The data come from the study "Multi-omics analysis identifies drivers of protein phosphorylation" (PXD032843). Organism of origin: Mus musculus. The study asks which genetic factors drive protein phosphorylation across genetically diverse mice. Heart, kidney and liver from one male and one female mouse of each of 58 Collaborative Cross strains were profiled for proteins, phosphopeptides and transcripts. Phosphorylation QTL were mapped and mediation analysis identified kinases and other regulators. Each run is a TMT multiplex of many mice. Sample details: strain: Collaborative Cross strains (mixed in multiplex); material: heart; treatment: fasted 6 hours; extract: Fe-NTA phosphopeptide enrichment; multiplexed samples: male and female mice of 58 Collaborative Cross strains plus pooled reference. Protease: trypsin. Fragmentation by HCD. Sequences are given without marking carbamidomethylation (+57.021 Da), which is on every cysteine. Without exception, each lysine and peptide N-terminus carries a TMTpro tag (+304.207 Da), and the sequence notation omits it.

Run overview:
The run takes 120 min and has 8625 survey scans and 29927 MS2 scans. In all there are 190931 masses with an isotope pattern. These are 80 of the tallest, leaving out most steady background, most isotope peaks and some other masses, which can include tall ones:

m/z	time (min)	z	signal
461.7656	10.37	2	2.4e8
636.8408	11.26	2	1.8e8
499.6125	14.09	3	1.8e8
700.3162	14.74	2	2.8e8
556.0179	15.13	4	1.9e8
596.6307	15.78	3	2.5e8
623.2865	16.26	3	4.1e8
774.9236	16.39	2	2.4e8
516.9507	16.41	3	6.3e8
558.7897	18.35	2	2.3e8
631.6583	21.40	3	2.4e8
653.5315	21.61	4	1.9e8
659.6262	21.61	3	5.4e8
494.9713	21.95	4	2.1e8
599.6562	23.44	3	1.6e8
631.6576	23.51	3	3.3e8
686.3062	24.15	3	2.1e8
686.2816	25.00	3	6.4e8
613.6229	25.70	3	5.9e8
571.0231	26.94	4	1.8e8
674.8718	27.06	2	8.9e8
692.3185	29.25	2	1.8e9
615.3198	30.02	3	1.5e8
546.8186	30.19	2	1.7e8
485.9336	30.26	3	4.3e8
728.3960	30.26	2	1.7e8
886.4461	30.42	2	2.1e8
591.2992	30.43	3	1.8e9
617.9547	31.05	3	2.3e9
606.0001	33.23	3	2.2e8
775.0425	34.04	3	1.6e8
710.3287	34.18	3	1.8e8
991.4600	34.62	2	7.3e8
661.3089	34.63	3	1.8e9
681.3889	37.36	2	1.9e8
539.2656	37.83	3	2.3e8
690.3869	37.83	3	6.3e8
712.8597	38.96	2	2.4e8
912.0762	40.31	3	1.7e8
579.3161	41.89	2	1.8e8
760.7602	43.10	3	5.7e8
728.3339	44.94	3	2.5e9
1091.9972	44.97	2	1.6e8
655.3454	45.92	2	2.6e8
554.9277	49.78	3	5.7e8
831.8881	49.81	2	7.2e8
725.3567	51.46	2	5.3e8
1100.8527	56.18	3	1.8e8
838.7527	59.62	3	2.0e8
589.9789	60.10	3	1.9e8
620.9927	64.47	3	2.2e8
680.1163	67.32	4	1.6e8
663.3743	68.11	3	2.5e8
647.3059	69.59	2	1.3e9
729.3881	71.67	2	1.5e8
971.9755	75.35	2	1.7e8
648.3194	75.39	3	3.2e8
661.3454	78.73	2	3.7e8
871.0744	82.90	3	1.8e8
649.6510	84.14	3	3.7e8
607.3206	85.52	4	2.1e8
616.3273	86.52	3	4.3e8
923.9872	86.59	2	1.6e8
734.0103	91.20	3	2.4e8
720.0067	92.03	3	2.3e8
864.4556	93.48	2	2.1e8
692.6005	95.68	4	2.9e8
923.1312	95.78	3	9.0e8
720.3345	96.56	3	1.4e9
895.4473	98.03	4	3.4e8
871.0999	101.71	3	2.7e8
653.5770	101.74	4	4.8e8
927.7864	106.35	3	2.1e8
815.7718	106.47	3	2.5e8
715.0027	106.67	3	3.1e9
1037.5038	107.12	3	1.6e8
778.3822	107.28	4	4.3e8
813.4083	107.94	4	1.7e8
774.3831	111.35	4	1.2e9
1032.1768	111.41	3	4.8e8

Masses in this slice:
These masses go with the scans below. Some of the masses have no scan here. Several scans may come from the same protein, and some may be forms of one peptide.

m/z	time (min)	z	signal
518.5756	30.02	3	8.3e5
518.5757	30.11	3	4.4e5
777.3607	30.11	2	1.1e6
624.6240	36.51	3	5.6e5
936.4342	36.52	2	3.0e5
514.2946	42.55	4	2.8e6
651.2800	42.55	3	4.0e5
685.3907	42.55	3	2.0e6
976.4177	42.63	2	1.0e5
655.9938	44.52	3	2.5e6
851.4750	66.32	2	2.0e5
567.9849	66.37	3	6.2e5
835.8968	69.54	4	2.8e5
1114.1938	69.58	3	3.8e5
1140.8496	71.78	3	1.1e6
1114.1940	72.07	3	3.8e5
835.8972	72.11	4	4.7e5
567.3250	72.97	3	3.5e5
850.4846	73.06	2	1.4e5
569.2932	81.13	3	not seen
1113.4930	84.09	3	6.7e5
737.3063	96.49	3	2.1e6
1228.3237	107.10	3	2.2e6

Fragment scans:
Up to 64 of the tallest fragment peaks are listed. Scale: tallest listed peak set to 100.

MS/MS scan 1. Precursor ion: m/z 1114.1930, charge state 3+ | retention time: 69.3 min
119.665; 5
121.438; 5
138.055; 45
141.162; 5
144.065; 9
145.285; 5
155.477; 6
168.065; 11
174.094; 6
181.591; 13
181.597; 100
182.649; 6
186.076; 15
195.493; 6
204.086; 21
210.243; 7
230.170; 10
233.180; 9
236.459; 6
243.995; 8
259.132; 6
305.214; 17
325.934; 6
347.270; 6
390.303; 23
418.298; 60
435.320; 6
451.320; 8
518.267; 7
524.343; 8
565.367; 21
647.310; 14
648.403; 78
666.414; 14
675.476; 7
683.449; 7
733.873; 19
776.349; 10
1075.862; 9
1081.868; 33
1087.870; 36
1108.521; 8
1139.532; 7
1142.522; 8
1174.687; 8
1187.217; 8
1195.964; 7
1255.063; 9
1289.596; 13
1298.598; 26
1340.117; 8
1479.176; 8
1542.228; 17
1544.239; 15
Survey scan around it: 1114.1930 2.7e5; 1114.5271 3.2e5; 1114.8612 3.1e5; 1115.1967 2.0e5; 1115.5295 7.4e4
Best candidate: LFTPTNS[+79.9663]QVEEEDKEEEENATGR
Estimated confidence: about even, 40%
Alternative assignments: LFTPT[+79.9663]NSQVEEEDKEEEENATGR (about even, 40%); LFT[+79.9663]PTNSQVEEEDKEEEENATGR (less likely, 10%)
The fragments leave the site open.
From: Rab11 family-interacting protein 5 (Rab11fip5, Q6ZQ33)
Peak annotations, assuming the first:
119.665; 5 "?"
121.438; 5 "?"
138.055; 45 "?"
141.162; 5 "?"
144.065; 9 "?"
145.285; 5 "?"
155.477; 6 "?"
168.065; 11 "?"
174.094; 6 "?"
181.591; 13 "?"
181.597; 100 "?"
182.649; 6 "?"
186.076; 15 "?"
195.493; 6 "?"
204.086; 21 "?"
210.243; 7 "?"
230.170; 10 "?"
233.180; 9 "?"
236.459; 6 "?"
243.995; 8 "?"
259.132; 6 "?"
305.214; 17 "cleaved tag"
325.934; 6 "?"
347.270; 6 "?"
390.303; 23 "a1"
418.298; 60 "b1"
435.320; 6 "?"
451.320; 8 "?"
518.267; 7 "y5"
524.343; 8 "?"
565.367; 21 "b2"
647.310; 14 "y6"
648.403; 78 "b3-H2O"
666.414; 14 "b3"
675.476; 7 "?"
683.449; 7 "?"
733.873; 19 "y10^2"
776.349; 10 "y7"
1075.862; 9 "?"
1081.868; 33 "?"
1087.870; 36 "?"
1108.521; 8 "p-NH3^3"
1139.532; 7 "?"
1142.522; 8 "?"
1174.687; 8 "?"
1187.217; 8 "?"
1195.964; 7 "?"
1255.063; 9 "?"
1289.596; 13 "?"
1298.598; 26 "?"
1340.117; 8 "?"
1479.176; 8 "?"
1542.228; 17 "?"
1544.239; 15 "?"

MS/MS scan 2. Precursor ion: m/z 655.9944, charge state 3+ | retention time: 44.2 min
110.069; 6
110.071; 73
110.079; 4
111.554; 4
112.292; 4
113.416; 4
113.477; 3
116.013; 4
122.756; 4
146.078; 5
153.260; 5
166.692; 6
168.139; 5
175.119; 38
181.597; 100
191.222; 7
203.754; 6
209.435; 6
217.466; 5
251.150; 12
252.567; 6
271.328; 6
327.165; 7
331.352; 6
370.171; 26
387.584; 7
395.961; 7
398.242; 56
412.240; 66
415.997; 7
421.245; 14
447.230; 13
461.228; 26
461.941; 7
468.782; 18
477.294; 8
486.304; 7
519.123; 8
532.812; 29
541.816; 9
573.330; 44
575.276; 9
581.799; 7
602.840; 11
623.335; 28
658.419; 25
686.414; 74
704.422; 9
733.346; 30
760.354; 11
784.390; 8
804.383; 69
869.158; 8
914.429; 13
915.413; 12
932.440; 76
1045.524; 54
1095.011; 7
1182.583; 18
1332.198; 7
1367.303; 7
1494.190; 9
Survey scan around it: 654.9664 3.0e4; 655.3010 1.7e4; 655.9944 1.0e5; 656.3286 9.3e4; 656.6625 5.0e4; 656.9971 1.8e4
Best candidate: AS[+79.9663]QLHLQASASTPDR
Estimated confidence: almost certain, 99%
From: Rab11 family-interacting protein 5 (Rab11fip5, Q6ZQ33)
Peak annotations:
110.069; 6 "?"
110.071; 73 "immonium H"
110.079; 4 "?"
111.554; 4 "?"
112.292; 4 "?"
113.416; 4 "?"
113.477; 3 "?"
116.013; 4 "?"
122.756; 4 "?"
146.078; 5 "?"
153.260; 5 "?"
166.692; 6 "?"
168.139; 5 "?"
175.119; 38 "y1"
181.597; 100 "?"
191.222; 7 "?"
203.754; 6 "?"
209.435; 6 "?"
217.466; 5 "?"
251.150; 12 "internal-LH"
252.567; 6 "?"
271.328; 6 "?"
327.165; 7 "?"
331.352; 6 "?"
370.171; 26 "y3-NH3"
387.584; 7 "?"
395.961; 7 "?"
398.242; 56 "?"
412.240; 66 "b5-H3PO4^2"
415.997; 7 "?"
421.245; 14 "?"
447.230; 13 "?"
461.228; 26 "b5^2"
461.941; 7 "?"
468.782; 18 "b6-H3PO4^2"
477.294; 8 "?"
486.304; 7 "?"
519.123; 8 "?"
532.812; 29 "b7-H3PO4^2"
541.816; 9 "?"
573.330; 44 "b3-H3PO4"
575.276; 9 "y5"
581.799; 7 "b7^2"
602.840; 11 "?"
623.335; 28 "p-H3PO4^3"
658.419; 25 "?"
686.414; 74 "b4-H3PO4"
704.422; 9 "?"
733.346; 30 "y7"
760.354; 11 "?"
784.390; 8 "b4"
804.383; 69 "y8"
869.158; 8 "?"
914.429; 13 "y9-H2O"
915.413; 12 "y9-NH3"
932.440; 76 "y9"
1045.524; 54 "y10"
1095.011; 7 "?"
1182.583; 18 "y11"
1332.198; 7 "?"
1367.303; 7 "?"
1494.190; 9 "?"

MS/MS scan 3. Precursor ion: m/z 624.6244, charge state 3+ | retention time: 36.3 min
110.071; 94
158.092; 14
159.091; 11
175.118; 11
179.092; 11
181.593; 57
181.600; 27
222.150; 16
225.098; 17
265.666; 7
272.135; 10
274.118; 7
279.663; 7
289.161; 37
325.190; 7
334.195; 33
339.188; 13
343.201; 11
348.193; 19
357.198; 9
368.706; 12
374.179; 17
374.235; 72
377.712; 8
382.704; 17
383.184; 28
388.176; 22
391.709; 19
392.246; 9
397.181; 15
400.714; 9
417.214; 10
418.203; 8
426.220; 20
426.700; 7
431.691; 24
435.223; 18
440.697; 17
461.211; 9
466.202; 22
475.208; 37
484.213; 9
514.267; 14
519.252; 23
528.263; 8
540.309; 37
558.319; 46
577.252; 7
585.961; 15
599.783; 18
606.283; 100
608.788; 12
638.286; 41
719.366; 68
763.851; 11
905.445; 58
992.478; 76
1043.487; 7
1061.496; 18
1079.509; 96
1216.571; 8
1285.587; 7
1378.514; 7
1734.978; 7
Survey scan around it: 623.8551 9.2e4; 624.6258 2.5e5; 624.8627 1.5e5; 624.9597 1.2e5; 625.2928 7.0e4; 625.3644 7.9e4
Best candidate: S[+79.9663]PSHSSWLSTEGGR
Estimated confidence: almost certain, 98%
From: Rab11 family-interacting protein 5 (Rab11fip5, Q6ZQ33)
Peak annotations:
110.071; 94 "immonium H"
158.092; 14 "y1-NH3"
159.091; 11 "immonium W"
175.118; 11 "y1"
179.092; 11 "?"
181.593; 57 "?"
181.600; 27 "?"
222.150; 16 "?"
225.098; 17 "internal-SH"
265.666; 7 "?"
272.135; 10 "y3-NH3"
274.118; 7 "internal-SW"
279.663; 7 "?"
289.161; 37 "y3"
325.190; 7 "?"
334.195; 33 "?"
339.188; 13 "?"
343.201; 11 "?"
348.193; 19 "b4-H3PO4^2"
357.198; 9 "?"
368.706; 12 "?"
374.179; 17 "?"
374.235; 72 "?"
377.712; 8 "?"
382.704; 17 "?"
383.184; 28 "?"
388.176; 22 "b4-H2O^2"
391.709; 19 "b5-H3PO4^2"
392.246; 9 "?"
397.181; 15 "b4^2"
400.714; 9 "?"
417.214; 10 "?"
418.203; 8 "y4"
426.220; 20 "?"
426.700; 7 "?"
431.691; 24 "b5-H2O^2"
435.223; 18 "b6-H3PO4^2"
440.697; 17 "b5^2"
461.211; 9 "?"
466.202; 22 "?"
475.208; 37 "b6-H2O^2"
484.213; 9 "b6^2"
514.267; 14 "?"
519.252; 23 "y5"
528.263; 8 "b7-H3PO4^2"
540.309; 37 "?"
558.319; 46 "b3-H3PO4"
577.252; 7 "b7^2"
585.961; 15 "?"
599.783; 18 "y11-H2O^2"
606.283; 100 "y6"
608.788; 12 "y11^2"
638.286; 41 "b3-H2O"
719.366; 68 "y7"
763.851; 11 "?"
905.445; 58 "y8"
992.478; 76 "y9"
1043.487; 7 "?"
1061.496; 18 "y10-H2O"
1079.509; 96 "y10"
1216.571; 8 "y11"
1285.587; 7 "y12-H2O"
1378.514; 7 "?"
1734.978; 7 "?"

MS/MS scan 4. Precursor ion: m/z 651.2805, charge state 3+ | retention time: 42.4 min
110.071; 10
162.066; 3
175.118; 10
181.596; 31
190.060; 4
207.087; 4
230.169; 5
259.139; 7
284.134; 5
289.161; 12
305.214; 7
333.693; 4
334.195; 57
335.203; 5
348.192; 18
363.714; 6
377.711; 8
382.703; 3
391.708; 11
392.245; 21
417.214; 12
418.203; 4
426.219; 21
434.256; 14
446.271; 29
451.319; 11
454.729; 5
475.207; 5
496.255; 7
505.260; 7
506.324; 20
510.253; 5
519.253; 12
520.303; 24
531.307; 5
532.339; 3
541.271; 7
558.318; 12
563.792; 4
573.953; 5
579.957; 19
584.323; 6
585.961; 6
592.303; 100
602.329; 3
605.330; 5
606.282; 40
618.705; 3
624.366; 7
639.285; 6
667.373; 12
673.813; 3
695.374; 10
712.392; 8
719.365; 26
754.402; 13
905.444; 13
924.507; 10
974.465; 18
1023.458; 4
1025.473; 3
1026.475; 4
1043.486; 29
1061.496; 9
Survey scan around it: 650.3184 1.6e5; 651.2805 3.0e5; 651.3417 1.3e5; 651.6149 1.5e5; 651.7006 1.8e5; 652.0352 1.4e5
Compared with scan 3, the neutral mass is about 79.97 Da heavier. The peaks in common include scan 3's y1, y3, y4, y5, y6, y7 and y8.
Best candidate: SPS[+79.9663]HSS[+79.9663]WLSTEGGR
Estimated confidence: highly likely, 90%
Alternative assignments: S[+79.9663]PSHSS[+79.9663]WLSTEGGR (less likely, 5%)
The fragments leave the site open.
From: Rab11 family-interacting protein 5 (Rab11fip5, Q6ZQ33)
Peak annotations, assuming the first:
110.071; 10 "immonium H"
162.066; 3 "?"
175.118; 10 "y1"
181.596; 31 "?"
190.060; 4 "?"
207.087; 4 "?"
230.169; 5 "?"
259.139; 7 "?"
284.134; 5 "?"
289.161; 12 "y3"
305.214; 7 "cleaved tag"
333.693; 4 "?"
334.195; 57 "?"
335.203; 5 "?"
348.192; 18 "b4-H3PO4^2"
363.714; 6 "?"
377.711; 8 "?"
382.703; 3 "?"
391.708; 11 "b5-H3PO4^2"
392.245; 21 "b1"
417.214; 12 "?"
418.203; 4 "y4"
426.219; 21 "?"
434.256; 14 "?"
446.271; 29 "?"
451.319; 11 "?"
454.729; 5 "?"
475.207; 5 "b6-H3PO4^2"
496.255; 7 "?"
505.260; 7 "?"
506.324; 20 "?"
510.253; 5 "?"
519.253; 12 "y5"
520.303; 24 "?"
531.307; 5 "?"
532.339; 3 "?"
541.271; 7 "?"
558.318; 12 "b3-H3PO4"
563.792; 4 "?"
573.953; 5 "?"
579.957; 19 "?"
584.323; 6 "?"
585.961; 6 "?"
592.303; 100 "?"
602.329; 3 "?"
605.330; 5 "?"
606.282; 40 "y6"
618.705; 3 "?"
624.366; 7 "?"
639.285; 6 "?"
667.373; 12 "?"
673.813; 3 "?"
695.374; 10 "b4-H3PO4"
712.392; 8 "?"
719.365; 26 "y7"
754.402; 13 "?"
905.444; 13 "y8"
924.507; 10 "?"
974.465; 18 "y9-H3PO4"
1023.458; 4 "?"
1025.473; 3 "?"
1026.475; 4 "?"
1043.486; 29 "?"
1061.496; 9 "y10-H3PO4"

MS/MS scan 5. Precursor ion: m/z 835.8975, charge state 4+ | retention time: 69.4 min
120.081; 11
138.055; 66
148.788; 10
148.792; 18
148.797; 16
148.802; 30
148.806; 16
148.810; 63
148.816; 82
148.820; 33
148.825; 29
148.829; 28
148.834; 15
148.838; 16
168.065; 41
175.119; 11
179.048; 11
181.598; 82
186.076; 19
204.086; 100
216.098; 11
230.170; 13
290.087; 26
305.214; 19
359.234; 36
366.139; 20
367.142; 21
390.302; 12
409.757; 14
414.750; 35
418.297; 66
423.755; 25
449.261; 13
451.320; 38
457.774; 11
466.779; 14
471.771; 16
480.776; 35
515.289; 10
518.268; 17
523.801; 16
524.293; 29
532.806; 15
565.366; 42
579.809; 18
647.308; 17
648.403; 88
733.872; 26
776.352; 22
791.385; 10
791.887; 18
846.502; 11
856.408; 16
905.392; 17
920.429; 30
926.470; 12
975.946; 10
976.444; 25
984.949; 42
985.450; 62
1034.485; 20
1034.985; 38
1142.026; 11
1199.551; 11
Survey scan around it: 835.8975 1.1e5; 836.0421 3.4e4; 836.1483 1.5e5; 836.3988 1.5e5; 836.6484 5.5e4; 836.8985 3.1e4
Best candidate: LFT[+79.9663]PTNSQVEEEDKEEEENATGR
Estimated confidence: almost certain, 98%
From: Rab11 family-interacting protein 5 (Rab11fip5, Q6ZQ33)
Peak annotations:
120.081; 11 "immonium F"
138.055; 66 "?"
148.788; 10 "?"
148.792; 18 "?"
148.797; 16 "?"
148.802; 30 "?"
148.806; 16 "?"
148.810; 63 "?"
148.816; 82 "?"
148.820; 33 "?"
148.825; 29 "?"
148.829; 28 "?"
148.834; 15 "?"
148.838; 16 "?"
168.065; 41 "?"
175.119; 11 "y1"
179.048; 11 "?"
181.598; 82 "?"
186.076; 19 "?"
204.086; 100 "?"
216.098; 11 "?"
230.170; 13 "?"
290.087; 26 "?"
305.214; 19 "cleaved tag"
359.234; 36 "?"
366.139; 20 "?"
367.142; 21 "?"
390.302; 12 "a1"
409.757; 14 "?"
414.750; 35 "?"
418.297; 66 "b1"
423.755; 25 "?"
449.261; 13 "?"
451.320; 38 "?"
457.774; 11 "?"
466.779; 14 "?"
471.771; 16 "?"
480.776; 35 "?"
515.289; 10 "?"
518.268; 17 "y5"
523.801; 16 "?"
524.293; 29 "?"
532.806; 15 "?"
565.366; 42 "b2"
579.809; 18 "?"
647.308; 17 "y6"
648.403; 88 "b3-H3PO4"
733.872; 26 "y10^2"
776.352; 22 "y7"
791.385; 10 "y11^2"
791.887; 18 "y11^2+i"
846.502; 11 "b5-H3PO4"
856.408; 16 "?"
905.392; 17 "y8"
920.429; 30 "y13^2"
926.470; 12 "b5-H2O"
975.946; 10 "y14-H2O^2"
976.444; 25 "y14-NH3^2"
984.949; 42 "y14^2"
985.450; 62 "y14^2+i"
1034.485; 20 "y15^2"
1034.985; 38 "y15^2+i"
1142.026; 11 "y17^2"
1199.551; 11 "?"

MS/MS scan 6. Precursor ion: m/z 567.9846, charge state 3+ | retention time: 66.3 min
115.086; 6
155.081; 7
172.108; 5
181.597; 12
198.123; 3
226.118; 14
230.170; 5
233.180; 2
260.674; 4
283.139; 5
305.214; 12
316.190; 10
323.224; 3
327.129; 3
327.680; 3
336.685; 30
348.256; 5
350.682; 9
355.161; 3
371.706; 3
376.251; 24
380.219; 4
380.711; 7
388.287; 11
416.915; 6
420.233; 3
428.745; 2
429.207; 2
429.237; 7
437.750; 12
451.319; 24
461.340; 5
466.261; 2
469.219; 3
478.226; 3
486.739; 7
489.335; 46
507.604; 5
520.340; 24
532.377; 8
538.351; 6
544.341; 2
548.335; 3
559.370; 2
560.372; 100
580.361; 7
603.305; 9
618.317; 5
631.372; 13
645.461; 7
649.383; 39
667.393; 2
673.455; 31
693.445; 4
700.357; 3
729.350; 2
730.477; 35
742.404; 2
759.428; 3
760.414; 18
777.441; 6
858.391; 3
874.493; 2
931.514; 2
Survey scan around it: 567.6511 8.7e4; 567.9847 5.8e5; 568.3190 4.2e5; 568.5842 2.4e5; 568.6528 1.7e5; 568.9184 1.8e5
Best candidate: ALAIGPQES[+79.9663]K
Estimated confidence: almost certain, 99%
From: Rab11 family-interacting protein 5 (Rab11fip5, Q6ZQ33)
Peak annotations:
115.086; 6 "?"
155.081; 7 "internal-GP"
172.108; 5 "?"
181.597; 12 "?"
198.123; 3 "internal-PQ-CO"
226.118; 14 "internal-PQ"
230.170; 5 "?"
233.180; 2 "?"
260.674; 4 "y2-H3PO4^2"
283.139; 5 "internal-GPQ"
305.214; 12 "cleaved tag"
316.190; 10 "?"
323.224; 3 "?"
327.129; 3 "?"
327.680; 3 "?"
336.685; 30 "?"
348.256; 5 "a1"
350.682; 9 "?"
355.161; 3 "internal-PQE"
371.706; 3 "?"
376.251; 24 "b1"
380.219; 4 "?"
380.711; 7 "?"
388.287; 11 "?"
416.915; 6 "?"
420.233; 3 "?"
428.745; 2 "?"
429.207; 2 "y4-H2O^2"
429.237; 7 "?"
437.750; 12 "y5-H3PO4^2"
451.319; 24 "y1"
461.340; 5 "a2"
466.261; 2 "y6-H3PO4^2"
469.219; 3 "?"
478.226; 3 "y5-NH3^2"
486.739; 7 "y5^2"
489.335; 46 "b2"
507.604; 5 "?"
520.340; 24 "y2-H3PO4"
532.377; 8 "a3"
538.351; 6 "?"
544.341; 2 "?"
548.335; 3 "?"
559.370; 2 "?"
560.372; 100 "b3"
580.361; 7 "?"
603.305; 9 "?"
618.317; 5 "y2"
631.372; 13 "?"
645.461; 7 "a4"
649.383; 39 "y3-H3PO4"
667.393; 2 "?"
673.455; 31 "b4"
693.445; 4 "?"
700.357; 3 "?"
729.350; 2 "y3-H2O"
730.477; 35 "b5"
742.404; 2 "?"
759.428; 3 "?"
760.414; 18 "?"
777.441; 6 "y4-H3PO4"
858.391; 3 "y4-NH3"
874.493; 2 "y5-H3PO4"
931.514; 2 "y6-H3PO4"

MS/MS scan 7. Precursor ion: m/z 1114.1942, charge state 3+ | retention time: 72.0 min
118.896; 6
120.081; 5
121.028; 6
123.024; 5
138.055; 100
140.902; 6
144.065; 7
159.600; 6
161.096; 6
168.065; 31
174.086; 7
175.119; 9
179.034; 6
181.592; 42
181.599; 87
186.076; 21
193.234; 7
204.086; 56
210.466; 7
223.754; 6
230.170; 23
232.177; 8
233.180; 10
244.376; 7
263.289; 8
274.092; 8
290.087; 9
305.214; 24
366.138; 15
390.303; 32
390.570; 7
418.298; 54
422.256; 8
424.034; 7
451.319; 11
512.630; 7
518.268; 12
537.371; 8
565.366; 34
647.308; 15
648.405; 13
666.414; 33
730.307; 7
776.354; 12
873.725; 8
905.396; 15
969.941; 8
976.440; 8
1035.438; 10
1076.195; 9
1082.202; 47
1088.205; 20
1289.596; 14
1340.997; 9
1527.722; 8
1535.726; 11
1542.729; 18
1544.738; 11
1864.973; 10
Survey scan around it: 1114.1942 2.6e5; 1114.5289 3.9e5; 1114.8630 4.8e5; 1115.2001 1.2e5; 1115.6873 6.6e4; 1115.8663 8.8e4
Best candidate: LFTPT[+79.9663]NSQVEEEDKEEEENATGR
Estimated confidence: about even, 45%
Alternative assignments: LFTPTNS[+79.9663]QVEEEDKEEEENATGR (about even, 40%); LFT[+79.9663]PTNSQVEEEDKEEEENATGR (less likely, 5%)
The fragments leave the site open.
From: Rab11 family-interacting protein 5 (Rab11fip5, Q6ZQ33)
Peak annotations, assuming the first:
118.896; 6 "?"
120.081; 5 "immonium F"
121.028; 6 "?"
123.024; 5 "?"
138.055; 100 "?"
140.902; 6 "?"
144.065; 7 "?"
159.600; 6 "?"
161.096; 6 "?"
168.065; 31 "?"
174.086; 7 "?"
175.119; 9 "y1"
179.034; 6 "?"
181.592; 42 "?"
181.599; 87 "?"
186.076; 21 "?"
193.234; 7 "?"
204.086; 56 "?"
210.466; 7 "?"
223.754; 6 "?"
230.170; 23 "?"
232.177; 8 "?"
233.180; 10 "?"
244.376; 7 "?"
263.289; 8 "?"
274.092; 8 "?"
290.087; 9 "?"
305.214; 24 "cleaved tag"
366.138; 15 "?"
390.303; 32 "a1"
390.570; 7 "?"
418.298; 54 "b1"
422.256; 8 "?"
424.034; 7 "?"
451.319; 11 "?"
512.630; 7 "?"
518.268; 12 "y5"
537.371; 8 "a2"
565.366; 34 "b2"
647.308; 15 "y6"
648.405; 13 "b3-H2O"
666.414; 33 "b3"
730.307; 7 "?"
776.354; 12 "y7"
873.725; 8 "?"
905.396; 15 "y8"
969.941; 8 "?"
976.440; 8 "y14-NH3^2"
1035.438; 10 "?"
1076.195; 9 "?"
1082.202; 47 "?"
1088.205; 20 "?"
1289.596; 14 "?"
1340.997; 9 "?"
1527.722; 8 "?"
1535.726; 11 "?"
1542.729; 18 "?"
1544.738; 11 "?"
1864.973; 10 "?"

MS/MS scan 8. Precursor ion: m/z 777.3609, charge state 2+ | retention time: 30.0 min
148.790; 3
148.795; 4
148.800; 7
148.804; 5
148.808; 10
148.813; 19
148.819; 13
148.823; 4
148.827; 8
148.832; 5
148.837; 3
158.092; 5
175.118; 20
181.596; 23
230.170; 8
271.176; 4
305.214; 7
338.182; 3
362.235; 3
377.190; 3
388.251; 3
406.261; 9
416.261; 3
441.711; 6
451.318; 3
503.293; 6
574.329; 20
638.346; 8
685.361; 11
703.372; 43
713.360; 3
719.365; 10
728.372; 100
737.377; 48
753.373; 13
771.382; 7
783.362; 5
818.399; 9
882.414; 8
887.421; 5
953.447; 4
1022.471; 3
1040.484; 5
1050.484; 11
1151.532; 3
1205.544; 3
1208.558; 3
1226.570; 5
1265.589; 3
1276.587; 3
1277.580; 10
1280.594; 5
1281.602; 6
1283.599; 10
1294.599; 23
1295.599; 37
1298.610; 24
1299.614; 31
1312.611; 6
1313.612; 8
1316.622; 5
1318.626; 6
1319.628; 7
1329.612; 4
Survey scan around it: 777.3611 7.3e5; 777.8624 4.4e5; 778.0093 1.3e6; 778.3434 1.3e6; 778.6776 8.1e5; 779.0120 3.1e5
Best candidate: TYS[+79.9663]DEASQLR
Estimated confidence: almost certain, 99%
From: Rab11 family-interacting protein 5 (Rab11fip5, Q6ZQ33)
Peak annotations:
148.790; 3 "?"
148.795; 4 "?"
148.800; 7 "?"
148.804; 5 "?"
148.808; 10 "?"
148.813; 19 "?"
148.819; 13 "?"
148.823; 4 "?"
148.827; 8 "?"
148.832; 5 "?"
148.837; 3 "?"
158.092; 5 "y1-NH3"
175.118; 20 "y1"
181.596; 23 "?"
230.170; 8 "?"
271.176; 4 "y2-NH3"
305.214; 7 "cleaved tag"
338.182; 3 "?"
362.235; 3 "?"
377.190; 3 "?"
388.251; 3 "?"
406.261; 9 "b1"
416.261; 3 "y3"
441.711; 6 "?"
451.318; 3 "?"
503.293; 6 "y4"
574.329; 20 "y5"
638.346; 8 "b3-H3PO4"
685.361; 11 "y6-H2O"
703.372; 43 "y6"
713.360; 3 "?"
719.365; 10 "?"
728.372; 100 "p-H3PO4^2"
737.377; 48 "?"
753.373; 13 "b4-H3PO4"
771.382; 7 "?"
783.362; 5 "?"
818.399; 9 "y7"
882.414; 8 "b5-H3PO4"
887.421; 5 "y8-H3PO4"
953.447; 4 "b6-H3PO4"
1022.471; 3 "?"
1040.484; 5 "b7-H3PO4"
1050.484; 11 "y9-H3PO4"
1151.532; 3 "?"
1205.544; 3 "?"
1208.558; 3 "?"
1226.570; 5 "?"
1265.589; 3 "?"
1276.587; 3 "?"
1277.580; 10 "?"
1280.594; 5 "?"
1281.602; 6 "?"
1283.599; 10 "?"
1294.599; 23 "?"
1295.599; 37 "?"
1298.610; 24 "?"
1299.614; 31 "?"
1312.611; 6 "?"
1313.612; 8 "?"
1316.622; 5 "?"
1318.626; 6 "?"
1319.628; 7 "?"
1329.612; 4 "?"

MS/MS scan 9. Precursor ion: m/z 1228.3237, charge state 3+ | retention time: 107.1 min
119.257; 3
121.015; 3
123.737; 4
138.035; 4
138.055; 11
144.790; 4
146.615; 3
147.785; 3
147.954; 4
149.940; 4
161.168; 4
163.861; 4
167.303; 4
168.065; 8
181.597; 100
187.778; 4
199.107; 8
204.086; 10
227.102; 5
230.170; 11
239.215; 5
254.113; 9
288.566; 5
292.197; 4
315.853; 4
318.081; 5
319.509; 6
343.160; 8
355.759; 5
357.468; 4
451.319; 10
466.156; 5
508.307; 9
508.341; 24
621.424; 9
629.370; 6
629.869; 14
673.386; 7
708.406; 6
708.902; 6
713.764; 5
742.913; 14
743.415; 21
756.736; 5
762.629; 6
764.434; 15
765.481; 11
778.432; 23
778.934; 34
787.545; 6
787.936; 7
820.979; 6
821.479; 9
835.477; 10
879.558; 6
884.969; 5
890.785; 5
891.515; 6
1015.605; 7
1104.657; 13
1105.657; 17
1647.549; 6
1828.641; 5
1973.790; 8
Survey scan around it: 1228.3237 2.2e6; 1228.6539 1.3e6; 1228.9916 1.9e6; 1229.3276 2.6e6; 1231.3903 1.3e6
Best candidate: KYDLESAS[+79.9663]AILPSSALEDPELGSLGK
Estimated confidence: highly likely, 85%
Alternative assignments: anything else (less likely, 15%)
From: Rab11 family-interacting protein 5 (Rab11fip5, Q6ZQ33)
Peak annotations:
119.257; 3 "?"
121.015; 3 "?"
123.737; 4 "?"
138.035; 4 "?"
138.055; 11 "?"
144.790; 4 "?"
146.615; 3 "?"
147.785; 3 "?"
147.954; 4 "?"
149.940; 4 "?"
161.168; 4 "?"
163.861; 4 "?"
167.303; 4 "?"
168.065; 8 "?"
181.597; 100 "?"
187.778; 4 "?"
199.107; 8 "?"
204.086; 10 "?"
227.102; 5 "?"
230.170; 11 "?"
239.215; 5 "?"
254.113; 9 "?"
288.566; 5 "?"
292.197; 4 "?"
315.853; 4 "?"
318.081; 5 "?"
319.509; 6 "?"
343.160; 8 "internal-PSSA"
355.759; 5 "?"
357.468; 4 "?"
451.319; 10 "y1"
466.156; 5 "?"
508.307; 9 "b3^2"
508.341; 24 "y2"
621.424; 9 "y3"
629.370; 6 "b5^2"
629.869; 14 "?"
673.386; 7 "?"
708.406; 6 "b7^2"
708.902; 6 "b7^2+i"
713.764; 5 "?"
742.913; 14 "b8-H3PO4^2"
743.415; 21 "b8-H3PO4^2+i"
756.736; 5 "?"
762.629; 6 "?"
764.434; 15 "?"
765.481; 11 "y5"
778.432; 23 "b9-H3PO4^2"
778.934; 34 "b9-H3PO4^2+i"
787.545; 6 "?"
787.936; 7 "?"
820.979; 6 "?"
821.479; 9 "?"
835.477; 10 "?"
879.558; 6 "?"
884.969; 5 "?"
890.785; 5 "?"
891.515; 6 "b11-H3PO4^2"
1015.605; 7 "b3"
1104.657; 13 "y8"
1105.657; 17 "y8+i"
1647.549; 6 "?"
1828.641; 5 "?"
1973.790; 8 "?"

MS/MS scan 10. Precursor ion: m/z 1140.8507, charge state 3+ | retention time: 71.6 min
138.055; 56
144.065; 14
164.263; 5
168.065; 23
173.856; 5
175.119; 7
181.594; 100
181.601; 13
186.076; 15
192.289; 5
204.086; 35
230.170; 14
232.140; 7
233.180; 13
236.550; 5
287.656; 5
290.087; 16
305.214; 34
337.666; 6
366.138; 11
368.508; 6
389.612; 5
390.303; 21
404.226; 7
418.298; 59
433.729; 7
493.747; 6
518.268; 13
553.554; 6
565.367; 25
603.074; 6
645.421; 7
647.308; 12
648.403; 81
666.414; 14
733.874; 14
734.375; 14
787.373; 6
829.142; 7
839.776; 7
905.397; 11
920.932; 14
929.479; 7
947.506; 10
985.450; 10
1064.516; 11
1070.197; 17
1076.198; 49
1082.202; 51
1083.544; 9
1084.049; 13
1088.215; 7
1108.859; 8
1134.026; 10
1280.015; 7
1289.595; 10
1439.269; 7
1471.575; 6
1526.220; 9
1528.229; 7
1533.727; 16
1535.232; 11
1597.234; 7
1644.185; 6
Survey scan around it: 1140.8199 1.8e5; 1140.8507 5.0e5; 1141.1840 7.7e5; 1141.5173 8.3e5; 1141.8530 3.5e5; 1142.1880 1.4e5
Compared with scan 5, the neutral mass is about 79.97 Da heavier. Shared peaks include scan 5's b1, b2, y1, y5, y6, y8 and y10^2.
Best candidate: LFTPT[+79.9663]NS[+79.9663]QVEEEDKEEEENATGR
Estimated confidence: more likely than not, 65%
Alternative assignments: LFT[+79.9663]PTNS[+79.9663]QVEEEDKEEEENATGR (less likely, 20%); LFT[+79.9663]PT[+79.9663]NSQVEEEDKEEEENATGR (less likely, 5%)
The fragments leave the site open.
From: Rab11 family-interacting protein 5 (Rab11fip5, Q6ZQ33)
Peak annotations, assuming the first:
138.055; 56 "?"
144.065; 14 "?"
164.263; 5 "?"
168.065; 23 "?"
173.856; 5 "?"
175.119; 7 "y1"
181.594; 100 "?"
181.601; 13 "?"
186.076; 15 "?"
192.289; 5 "?"
204.086; 35 "?"
230.170; 14 "?"
232.140; 7 "y2"
233.180; 13 "?"
236.550; 5 "?"
287.656; 5 "?"
290.087; 16 "?"
305.214; 34 "cleaved tag"
337.666; 6 "?"
366.138; 11 "?"
368.508; 6 "?"
389.612; 5 "?"
390.303; 21 "a1"
404.226; 7 "y4"
418.298; 59 "b1"
433.729; 7 "?"
493.747; 6 "?"
518.268; 13 "y5"
553.554; 6 "?"
565.367; 25 "b2"
603.074; 6 "?"
645.421; 7 "?"
647.308; 12 "y6"
648.403; 81 "b3-H2O"
666.414; 14 "b3"
733.874; 14 "y10^2"
734.375; 14 "y10^2+i"
787.373; 6 "?"
829.142; 7 "?"
839.776; 7 "?"
905.397; 11 "y8"
920.932; 14 "?"
929.479; 7 "?"
947.506; 10 "?"
985.450; 10 "?"
1064.516; 11 "?"
1070.197; 17 "?"
1076.198; 49 "?"
1082.202; 51 "?"
1083.544; 9 "?"
1084.049; 13 "?"
1088.215; 7 "?"
1108.859; 8 "?"
1134.026; 10 "?"
1280.015; 7 "?"
1289.595; 10 "?"
1439.269; 7 "?"
1471.575; 6 "?"
1526.220; 9 "?"
1528.229; 7 "?"
1533.727; 16 "?"
1535.232; 11 "?"
1597.234; 7 "?"
1644.185; 6 "?"

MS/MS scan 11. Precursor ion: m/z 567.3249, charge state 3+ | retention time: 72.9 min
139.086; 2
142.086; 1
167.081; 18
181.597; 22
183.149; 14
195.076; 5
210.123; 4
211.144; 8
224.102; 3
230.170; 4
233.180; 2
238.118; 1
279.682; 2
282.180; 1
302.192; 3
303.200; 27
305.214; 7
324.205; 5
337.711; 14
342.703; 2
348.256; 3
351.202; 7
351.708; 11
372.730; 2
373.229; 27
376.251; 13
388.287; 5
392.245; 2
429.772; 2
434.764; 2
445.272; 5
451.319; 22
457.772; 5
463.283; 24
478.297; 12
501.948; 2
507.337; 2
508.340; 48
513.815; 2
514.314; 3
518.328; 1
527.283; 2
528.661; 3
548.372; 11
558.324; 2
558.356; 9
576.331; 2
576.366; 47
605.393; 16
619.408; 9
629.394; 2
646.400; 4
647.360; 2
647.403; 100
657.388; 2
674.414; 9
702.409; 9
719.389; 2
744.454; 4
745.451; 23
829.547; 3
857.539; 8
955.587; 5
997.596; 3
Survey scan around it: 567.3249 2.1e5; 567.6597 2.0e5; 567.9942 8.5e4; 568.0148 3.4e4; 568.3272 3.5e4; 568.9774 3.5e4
Best candidate: ASLAPLAS[+79.9663]PGK
Estimated confidence: almost certain, 99%
From: Rab11 family-interacting protein 5 (Rab11fip5, Q6ZQ33)
Peak annotations:
139.086; 2 "?"
142.086; 1 "?"
167.081; 18 "?"
181.597; 22 "?"
183.149; 14 "internal-PL-CO"
195.076; 5 "?"
210.123; 4 "?"
211.144; 8 "internal-PL"
224.102; 3 "?"
230.170; 4 "?"
233.180; 2 "?"
238.118; 1 "?"
279.682; 2 "?"
282.180; 1 "internal-LAP"
302.192; 3 "?"
303.200; 27 "y3^2"
305.214; 7 "cleaved tag"
324.205; 5 "?"
337.711; 14 "y4-H3PO4^2"
342.703; 2 "?"
348.256; 3 "a1"
351.202; 7 "?"
351.708; 11 "?"
372.730; 2 "?"
373.229; 27 "y5-H3PO4^2"
376.251; 13 "b1"
388.287; 5 "?"
392.245; 2 "?"
429.772; 2 "y6-H3PO4^2"
434.764; 2 "?"
445.272; 5 "b2-H2O"
451.319; 22 "y1"
457.772; 5 "?"
463.283; 24 "b2"
478.297; 12 "y7-H3PO4^2"
501.948; 2 "?"
507.337; 2 "?"
508.340; 48 "y2"
513.815; 2 "y8-H3PO4^2"
514.314; 3 "?"
518.328; 1 "?"
527.283; 2 "y7^2"
528.661; 3 "?"
548.372; 11 "a3"
558.324; 2 "?"
558.356; 9 "b3-H2O"
576.331; 2 "?"
576.366; 47 "b3"
605.393; 16 "y3"
619.408; 9 "a4"
629.394; 2 "b4-H2O"
646.400; 4 "?"
647.360; 2 "?"
647.403; 100 "b4"
657.388; 2 "?"
674.414; 9 "y4-H3PO4"
702.409; 9 "?"
719.389; 2 "?"
744.454; 4 "b5"
745.451; 23 "y5-H3PO4"
829.547; 3 "a6"
857.539; 8 "b6"
955.587; 5 "y7-H3PO4"
997.596; 3 "b8-H3PO4"

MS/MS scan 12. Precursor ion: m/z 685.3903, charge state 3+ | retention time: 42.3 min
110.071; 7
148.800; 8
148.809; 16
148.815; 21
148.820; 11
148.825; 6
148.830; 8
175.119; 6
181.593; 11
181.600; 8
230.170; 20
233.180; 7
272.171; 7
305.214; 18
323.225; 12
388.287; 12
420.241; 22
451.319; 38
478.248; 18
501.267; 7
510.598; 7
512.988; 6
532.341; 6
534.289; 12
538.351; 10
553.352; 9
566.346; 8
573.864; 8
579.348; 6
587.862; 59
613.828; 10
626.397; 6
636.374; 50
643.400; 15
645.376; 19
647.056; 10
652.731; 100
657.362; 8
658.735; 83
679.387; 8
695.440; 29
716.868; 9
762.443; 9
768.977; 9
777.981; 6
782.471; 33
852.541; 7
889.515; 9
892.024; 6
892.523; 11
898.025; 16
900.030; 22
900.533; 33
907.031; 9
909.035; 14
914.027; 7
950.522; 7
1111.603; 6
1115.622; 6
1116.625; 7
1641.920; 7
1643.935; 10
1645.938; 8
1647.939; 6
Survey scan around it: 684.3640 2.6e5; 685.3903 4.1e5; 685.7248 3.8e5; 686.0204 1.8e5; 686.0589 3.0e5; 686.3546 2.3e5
Best candidate: DKPRS[+79.9663]PFSK
Estimated confidence: almost certain, 99%
From: Rab11 family-interacting protein 5 (Rab11fip5, Q6ZQ33)
Peak annotations:
110.071; 7 "?"
148.800; 8 "?"
148.809; 16 "?"
148.815; 21 "?"
148.820; 11 "?"
148.825; 6 "?"
148.830; 8 "?"
175.119; 6 "?"
181.593; 11 "?"
181.600; 8 "?"
230.170; 20 "?"
233.180; 7 "?"
272.171; 7 "?"
305.214; 18 "cleaved tag"
323.225; 12 "?"
388.287; 12 "?"
420.241; 22 "b1"
451.319; 38 "y1"
478.248; 18 "?"
501.267; 7 "?"
510.598; 7 "?"
512.988; 6 "?"
532.341; 6 "?"
534.289; 12 "?"
538.351; 10 "y2"
553.352; 9 "b4^2"
566.346; 8 "?"
573.864; 8 "?"
579.348; 6 "?"
587.862; 59 "b5-H3PO4^2"
613.828; 10 "?"
626.397; 6 "?"
636.374; 50 "?"
643.400; 15 "?"
645.376; 19 "?"
647.056; 10 "?"
652.731; 100 "p-H3PO4^3"
657.362; 8 "?"
658.735; 83 "?"
679.387; 8 "p-H2O^3"
695.440; 29 "?"
716.868; 9 "?"
762.443; 9 "?"
768.977; 9 "y8-H3PO4^2"
777.981; 6 "?"
782.471; 33 "y4"
852.541; 7 "b2"
889.515; 9 "?"
892.024; 6 "?"
892.523; 11 "?"
898.025; 16 "?"
900.030; 22 "?"
900.533; 33 "?"
907.031; 9 "?"
909.035; 14 "?"
914.027; 7 "?"
950.522; 7 "?"
1111.603; 6 "?"
1115.622; 6 "?"
1116.625; 7 "?"
1641.920; 7 "?"
1643.935; 10 "?"
1645.938; 8 "?"
1647.939; 6 "?"

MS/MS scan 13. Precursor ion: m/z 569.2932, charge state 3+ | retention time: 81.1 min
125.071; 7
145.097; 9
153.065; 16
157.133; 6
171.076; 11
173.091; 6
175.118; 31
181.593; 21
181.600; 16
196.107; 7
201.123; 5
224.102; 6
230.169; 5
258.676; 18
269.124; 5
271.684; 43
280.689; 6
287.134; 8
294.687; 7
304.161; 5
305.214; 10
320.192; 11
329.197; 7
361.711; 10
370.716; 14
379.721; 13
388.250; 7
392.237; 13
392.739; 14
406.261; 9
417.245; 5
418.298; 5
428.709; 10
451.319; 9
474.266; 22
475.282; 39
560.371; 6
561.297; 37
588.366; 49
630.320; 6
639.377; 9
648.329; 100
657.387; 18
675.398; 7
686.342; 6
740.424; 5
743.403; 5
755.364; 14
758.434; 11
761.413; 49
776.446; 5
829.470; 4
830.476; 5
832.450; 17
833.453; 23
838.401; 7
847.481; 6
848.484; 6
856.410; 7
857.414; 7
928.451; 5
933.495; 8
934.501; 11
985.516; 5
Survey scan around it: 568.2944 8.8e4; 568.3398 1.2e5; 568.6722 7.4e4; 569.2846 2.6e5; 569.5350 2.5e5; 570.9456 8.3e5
Best candidate: TS[+79.9663]LSTALSSGLER
Estimated confidence: highly likely, 90%
Alternative assignments: T[+79.9663]SLSTALSSGLER (less likely, 5%)
The fragments leave the site open.
From: Rab11 family-interacting protein 5 (Rab11fip5, Q6ZQ33)
Peak annotations, assuming the first:
125.071; 7 "?"
145.097; 9 "internal-TA-CO"
153.065; 16 "?"
157.133; 6 "?"
171.076; 11 "?"
173.091; 6 "internal-TA"
175.118; 31 "y1"
181.593; 21 "?"
181.600; 16 "?"
196.107; 7 "?"
201.123; 5 "internal-LS"
224.102; 6 "?"
230.169; 5 "?"
258.676; 18 "?"
269.124; 5 "?"
271.684; 43 "?"
280.689; 6 "?"
287.134; 8 "y2-NH3"
294.687; 7 "?"
304.161; 5 "y2"
305.214; 10 "cleaved tag"
320.192; 11 "?"
329.197; 7 "?"
361.711; 10 "?"
370.716; 14 "?"
379.721; 13 "?"
388.250; 7 "?"
392.237; 13 "?"
392.739; 14 "?"
406.261; 9 "b1"
417.245; 5 "y3"
418.298; 5 "?"
428.709; 10 "?"
451.319; 9 "?"
474.266; 22 "y4"
475.282; 39 "b2-H3PO4"
560.371; 6 "?"
561.297; 37 "y5"
588.366; 49 "b3-H3PO4"
630.320; 6 "y6-H2O"
639.377; 9 "?"
648.329; 100 "y6"
657.387; 18 "?"
675.398; 7 "b4-H3PO4"
686.342; 6 "b3"
740.424; 5 "?"
743.403; 5 "y7-H2O"
755.364; 14 "b4-H2O"
758.434; 11 "?"
761.413; 49 "y7"
776.446; 5 "b5-H3PO4"
829.470; 4 "?"
830.476; 5 "?"
832.450; 17 "y8"
833.453; 23 "?"
838.401; 7 "?"
847.481; 6 "b6-H3PO4"
848.484; 6 "b6-H3PO4+i"
856.410; 7 "b5-H2O"
857.414; 7 "b5-H2O+i"
928.451; 5 "?"
933.495; 8 "y9"
934.501; 11 "?"
985.516; 5 "?"

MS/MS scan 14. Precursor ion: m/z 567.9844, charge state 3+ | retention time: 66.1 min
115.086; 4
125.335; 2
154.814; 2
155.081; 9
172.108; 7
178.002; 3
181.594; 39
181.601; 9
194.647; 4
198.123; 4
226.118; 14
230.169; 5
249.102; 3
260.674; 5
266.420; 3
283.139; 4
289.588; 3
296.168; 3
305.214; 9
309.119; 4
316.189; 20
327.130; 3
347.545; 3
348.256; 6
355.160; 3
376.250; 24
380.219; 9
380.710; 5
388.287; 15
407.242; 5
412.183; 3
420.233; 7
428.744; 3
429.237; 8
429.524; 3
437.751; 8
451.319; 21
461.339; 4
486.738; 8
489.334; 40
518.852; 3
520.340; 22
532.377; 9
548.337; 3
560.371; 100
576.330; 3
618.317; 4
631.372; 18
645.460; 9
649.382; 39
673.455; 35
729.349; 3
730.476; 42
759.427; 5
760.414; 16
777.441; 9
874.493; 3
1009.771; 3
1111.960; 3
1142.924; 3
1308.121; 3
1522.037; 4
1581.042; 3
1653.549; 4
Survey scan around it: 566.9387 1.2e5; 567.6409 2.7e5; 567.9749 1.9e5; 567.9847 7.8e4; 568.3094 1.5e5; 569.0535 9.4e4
Same precursor as scan 6 and at about the same time. The peaks in common include that scan's b1, b2, b3, b4, b5, y1, y2 and y5^2.
Best candidate: ALAIGPQES[+79.9663]K
Estimated confidence: almost certain, 99%
From: Rab11 family-interacting protein 5 (Rab11fip5, Q6ZQ33)
Peak annotations:
115.086; 4 "?"
125.335; 2 "?"
154.814; 2 "?"
155.081; 9 "internal-GP"
172.108; 7 "?"
178.002; 3 "?"
181.594; 39 "?"
181.601; 9 "?"
194.647; 4 "?"
198.123; 4 "internal-PQ-CO"
226.118; 14 "internal-PQ"
230.169; 5 "?"
249.102; 3 "?"
260.674; 5 "y2-H3PO4^2"
266.420; 3 "?"
283.139; 4 "internal-GPQ"
289.588; 3 "?"
296.168; 3 "?"
305.214; 9 "cleaved tag"
309.119; 4 "?"
316.189; 20 "?"
327.130; 3 "?"
347.545; 3 "?"
348.256; 6 "a1"
355.160; 3 "internal-PQE"
376.250; 24 "b1"
380.219; 9 "?"
380.710; 5 "?"
388.287; 15 "?"
407.242; 5 "?"
412.183; 3 "internal-GPQE"
420.233; 7 "?"
428.744; 3 "?"
429.237; 8 "?"
429.524; 3 "?"
437.751; 8 "y5-H3PO4^2"
451.319; 21 "y1"
461.339; 4 "a2"
486.738; 8 "y5^2"
489.334; 40 "b2"
518.852; 3 "?"
520.340; 22 "y2-H3PO4"
532.377; 9 "a3"
548.337; 3 "?"
560.371; 100 "b3"
576.330; 3 "?"
618.317; 4 "y2"
631.372; 18 "?"
645.460; 9 "a4"
649.382; 39 "y3-H3PO4"
673.455; 35 "b4"
729.349; 3 "y3-H2O"
730.476; 42 "b5"
759.427; 5 "?"
760.414; 16 "?"
777.441; 9 "y4-H3PO4"
874.493; 3 "y5-H3PO4"
1009.771; 3 "?"
1111.960; 3 "?"
1142.924; 3 "?"
1308.121; 3 "?"
1522.037; 4 "?"
1581.042; 3 "?"
1653.549; 4 "?"

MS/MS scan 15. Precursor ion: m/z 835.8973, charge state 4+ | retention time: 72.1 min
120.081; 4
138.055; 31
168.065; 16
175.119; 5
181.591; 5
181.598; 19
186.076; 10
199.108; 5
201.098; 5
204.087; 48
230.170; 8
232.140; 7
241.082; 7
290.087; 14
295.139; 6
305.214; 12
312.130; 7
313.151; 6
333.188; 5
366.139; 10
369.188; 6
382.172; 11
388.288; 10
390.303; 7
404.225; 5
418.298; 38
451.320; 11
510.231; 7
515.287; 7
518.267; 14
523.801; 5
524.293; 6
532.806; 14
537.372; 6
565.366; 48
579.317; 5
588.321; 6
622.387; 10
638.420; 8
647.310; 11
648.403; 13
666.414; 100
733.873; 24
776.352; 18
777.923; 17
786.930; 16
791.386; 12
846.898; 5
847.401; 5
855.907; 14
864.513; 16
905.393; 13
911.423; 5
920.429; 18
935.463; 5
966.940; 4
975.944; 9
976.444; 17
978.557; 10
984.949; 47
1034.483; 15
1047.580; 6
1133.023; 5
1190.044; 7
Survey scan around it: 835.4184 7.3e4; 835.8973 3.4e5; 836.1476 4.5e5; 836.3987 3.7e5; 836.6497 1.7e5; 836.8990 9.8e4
The same precursor as scan 5, but 3 min later. A modification may sit on another residue here, which would move the fragments between the two sites. The peaks in common include that scan's y6, y7, y8, y10^2, y11^2, y13^2, y14^2 and y15^2.
Best candidate: LFTPTNS[+79.9663]QVEEEDKEEEENATGR
Estimated confidence: almost certain, 99%
From: Rab11 family-interacting protein 5 (Rab11fip5, Q6ZQ33)
Peak annotations:
120.081; 4 "immonium F"
138.055; 31 "?"
168.065; 16 "?"
175.119; 5 "y1"
181.591; 5 "?"
181.598; 19 "?"
186.076; 10 "?"
199.108; 5 "internal-TP"
201.098; 5 "?"
204.087; 48 "?"
230.170; 8 "?"
232.140; 7 "y2"
241.082; 7 "?"
290.087; 14 "?"
295.139; 6 "internal-PTN-H2O"
305.214; 12 "cleaved tag"
312.130; 7 "?"
313.151; 6 "internal-PTN"
333.188; 5 "y3"
366.139; 10 "?"
369.188; 6 "?"
382.172; 11 "?"
388.288; 10 "?"
390.303; 7 "a1"
404.225; 5 "y4"
418.298; 38 "b1"
451.320; 11 "?"
510.231; 7 "?"
515.287; 7 "?"
518.267; 14 "y5"
523.801; 5 "?"
524.293; 6 "?"
532.806; 14 "?"
537.372; 6 "a2"
565.366; 48 "b2"
579.317; 5 "?"
588.321; 6 "?"
622.387; 10 "?"
638.420; 8 "a3"
647.310; 11 "y6"
648.403; 13 "b3-H2O"
666.414; 100 "b3"
733.873; 24 "y10^2"
776.352; 18 "y7"
777.923; 17 "?"
786.930; 16 "?"
791.386; 12 "y11^2"
846.898; 5 "y12-H2O^2"
847.401; 5 "y12-NH3^2"
855.907; 14 "y12^2"
864.513; 16 "b5"
905.393; 13 "y8"
911.423; 5 "y13-H2O^2"
920.429; 18 "y13^2"
935.463; 5 "?"
966.940; 4 "?"
975.944; 9 "y14-H2O^2"
976.444; 17 "y14-NH3^2"
978.557; 10 "b6"
984.949; 47 "y14^2"
1034.483; 15 "y15^2"
1047.580; 6 "b7-H3PO4"
1133.023; 5 "y17-H3PO4^2"
1190.044; 7 "y18-H3PO4^2"

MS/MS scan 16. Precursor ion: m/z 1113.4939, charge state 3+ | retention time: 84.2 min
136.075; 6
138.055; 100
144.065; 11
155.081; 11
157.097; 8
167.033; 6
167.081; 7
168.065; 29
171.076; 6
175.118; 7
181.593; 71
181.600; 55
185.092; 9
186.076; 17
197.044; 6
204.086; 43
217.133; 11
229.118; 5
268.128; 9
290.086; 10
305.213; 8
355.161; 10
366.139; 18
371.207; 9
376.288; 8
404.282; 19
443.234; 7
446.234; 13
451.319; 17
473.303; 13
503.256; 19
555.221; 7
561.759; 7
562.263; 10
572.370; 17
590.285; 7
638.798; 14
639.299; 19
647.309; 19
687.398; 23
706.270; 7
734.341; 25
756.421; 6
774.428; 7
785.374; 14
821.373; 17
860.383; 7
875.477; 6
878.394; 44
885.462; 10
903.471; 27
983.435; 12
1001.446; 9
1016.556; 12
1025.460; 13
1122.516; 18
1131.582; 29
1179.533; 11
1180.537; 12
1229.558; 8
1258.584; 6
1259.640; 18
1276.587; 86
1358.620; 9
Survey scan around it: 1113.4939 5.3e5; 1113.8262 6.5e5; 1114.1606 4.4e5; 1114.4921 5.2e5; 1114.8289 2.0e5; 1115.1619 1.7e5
Best candidate: VS[+79.9663]VDSELDQPSTSMSDPGPFGSSGSGPSSR
Estimated confidence: almost certain, 99%
From: Rab11 family-interacting protein 5 (Rab11fip5, Q6ZQ33)
Peak annotations:
136.075; 6 "?"
138.055; 100 "?"
144.065; 11 "?"
155.081; 11 "internal-PG"
157.097; 8 "internal-PS-CO"
167.033; 6 "?"
167.081; 7 "internal-PS-H2O"
168.065; 29 "?"
171.076; 6 "?"
175.118; 7 "y1"
181.593; 71 "?"
181.600; 55 "?"
185.092; 9 "internal-PS"
186.076; 17 "?"
197.044; 6 "?"
204.086; 43 "?"
217.133; 11 "?"
229.118; 5 "internal-LD"
268.128; 9 "?"
290.086; 10 "?"
305.213; 8 "cleaved tag"
355.161; 10 "?"
366.139; 18 "?"
371.207; 9 "?"
376.288; 8 "a1"
404.282; 19 "b1"
443.234; 7 "?"
446.234; 13 "y4"
451.319; 17 "?"
473.303; 13 "b2-H3PO4"
503.256; 19 "y5"
555.221; 7 "?"
561.759; 7 "y12^2"
562.263; 10 "y12^2+i"
572.370; 17 "b3-H3PO4"
590.285; 7 "y6"
638.798; 14 "y14^2"
639.299; 19 "y14^2+i"
647.309; 19 "y7"
687.398; 23 "b4-H3PO4"
706.270; 7 "?"
734.341; 25 "y8"
756.421; 6 "?"
774.428; 7 "b5-H3PO4"
785.374; 14 "b4"
821.373; 17 "y9"
860.383; 7 "y10-H2O"
875.477; 6 "?"
878.394; 44 "y10"
885.462; 10 "?"
903.471; 27 "b6-H3PO4"
983.435; 12 "b6-H2O"
1001.446; 9 "b6"
1016.556; 12 "b7-H3PO4"
1025.460; 13 "y11"
1122.516; 18 "y12"
1131.582; 29 "b8-H3PO4"
1179.533; 11 "y13"
1180.537; 12 "y13+i"
1229.558; 8 "b8"
1258.584; 6 "y14-H2O"
1259.640; 18 "b9-H3PO4"
1276.587; 86 "y14"
1358.620; 9 "?"

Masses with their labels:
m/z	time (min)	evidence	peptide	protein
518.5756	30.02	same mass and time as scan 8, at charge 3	TYS[+79.9663]DEASQLR	Rab11fip5
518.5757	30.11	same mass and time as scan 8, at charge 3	TYS[+79.9663]DEASQLR	Rab11fip5
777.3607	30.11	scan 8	TYS[+79.9663]DEASQLR	Rab11fip5
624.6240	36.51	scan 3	S[+79.9663]PSHSSWLSTEGGR	Rab11fip5
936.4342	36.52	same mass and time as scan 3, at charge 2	S[+79.9663]PSHSSWLSTEGGR	Rab11fip5
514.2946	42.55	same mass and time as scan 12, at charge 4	DKPRS[+79.9663]PFSK	Rab11fip5
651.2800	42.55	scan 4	SPS[+79.9663]HSS[+79.9663]WLSTEGGR (site uncertain)	Rab11fip5
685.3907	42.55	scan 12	DKPRS[+79.9663]PFSK	Rab11fip5
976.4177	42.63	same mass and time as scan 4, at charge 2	SPS[+79.9663]HSS[+79.9663]WLSTEGGR (site uncertain)	Rab11fip5
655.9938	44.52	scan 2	AS[+79.9663]QLHLQASASTPDR	Rab11fip5
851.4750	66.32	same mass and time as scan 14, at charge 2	ALAIGPQES[+79.9663]K	Rab11fip5
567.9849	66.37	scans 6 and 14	ALAIGPQES[+79.9663]K	Rab11fip5
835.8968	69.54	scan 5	LFT[+79.9663]PTNSQVEEEDKEEEENATGR	Rab11fip5
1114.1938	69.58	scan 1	LFTPTNS[+79.9663]QVEEEDKEEEENATGR (site uncertain)	Rab11fip5
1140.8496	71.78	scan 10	LFTPT[+79.9663]NS[+79.9663]QVEEEDKEEEENATGR (site uncertain)	Rab11fip5
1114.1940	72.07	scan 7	LFTPT[+79.9663]NSQVEEEDKEEEENATGR (site uncertain)	Rab11fip5
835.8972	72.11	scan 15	LFTPTNS[+79.9663]QVEEEDKEEEENATGR	Rab11fip5
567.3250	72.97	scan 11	ASLAPLAS[+79.9663]PGK	Rab11fip5
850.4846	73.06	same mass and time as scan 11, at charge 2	ASLAPLAS[+79.9663]PGK	Rab11fip5
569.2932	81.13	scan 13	TS[+79.9663]LSTALSSGLER (site uncertain)	Rab11fip5
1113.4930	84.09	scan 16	VS[+79.9663]VDSELDQPSTSMSDPGPFGSSGSGPSSR	Rab11fip5
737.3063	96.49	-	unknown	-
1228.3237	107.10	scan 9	KYDLESAS[+79.9663]AILPSSALEDPELGSLGK	Rab11fip5

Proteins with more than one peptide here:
- Scans 1, 2, 3, 4, 5, 6, 7, 8, 9, 10, 11, 12, 13, 14, 15 and 16: 10 peptides of Rab11 family-interacting protein 5 (Rab11fip5, Q6ZQ33). These scans cover residues 219-227, 237-262, 313-326, 340-349, 654-664, 736-780, 919-941, 957-966 and 1246-1258 of its 1353 residues.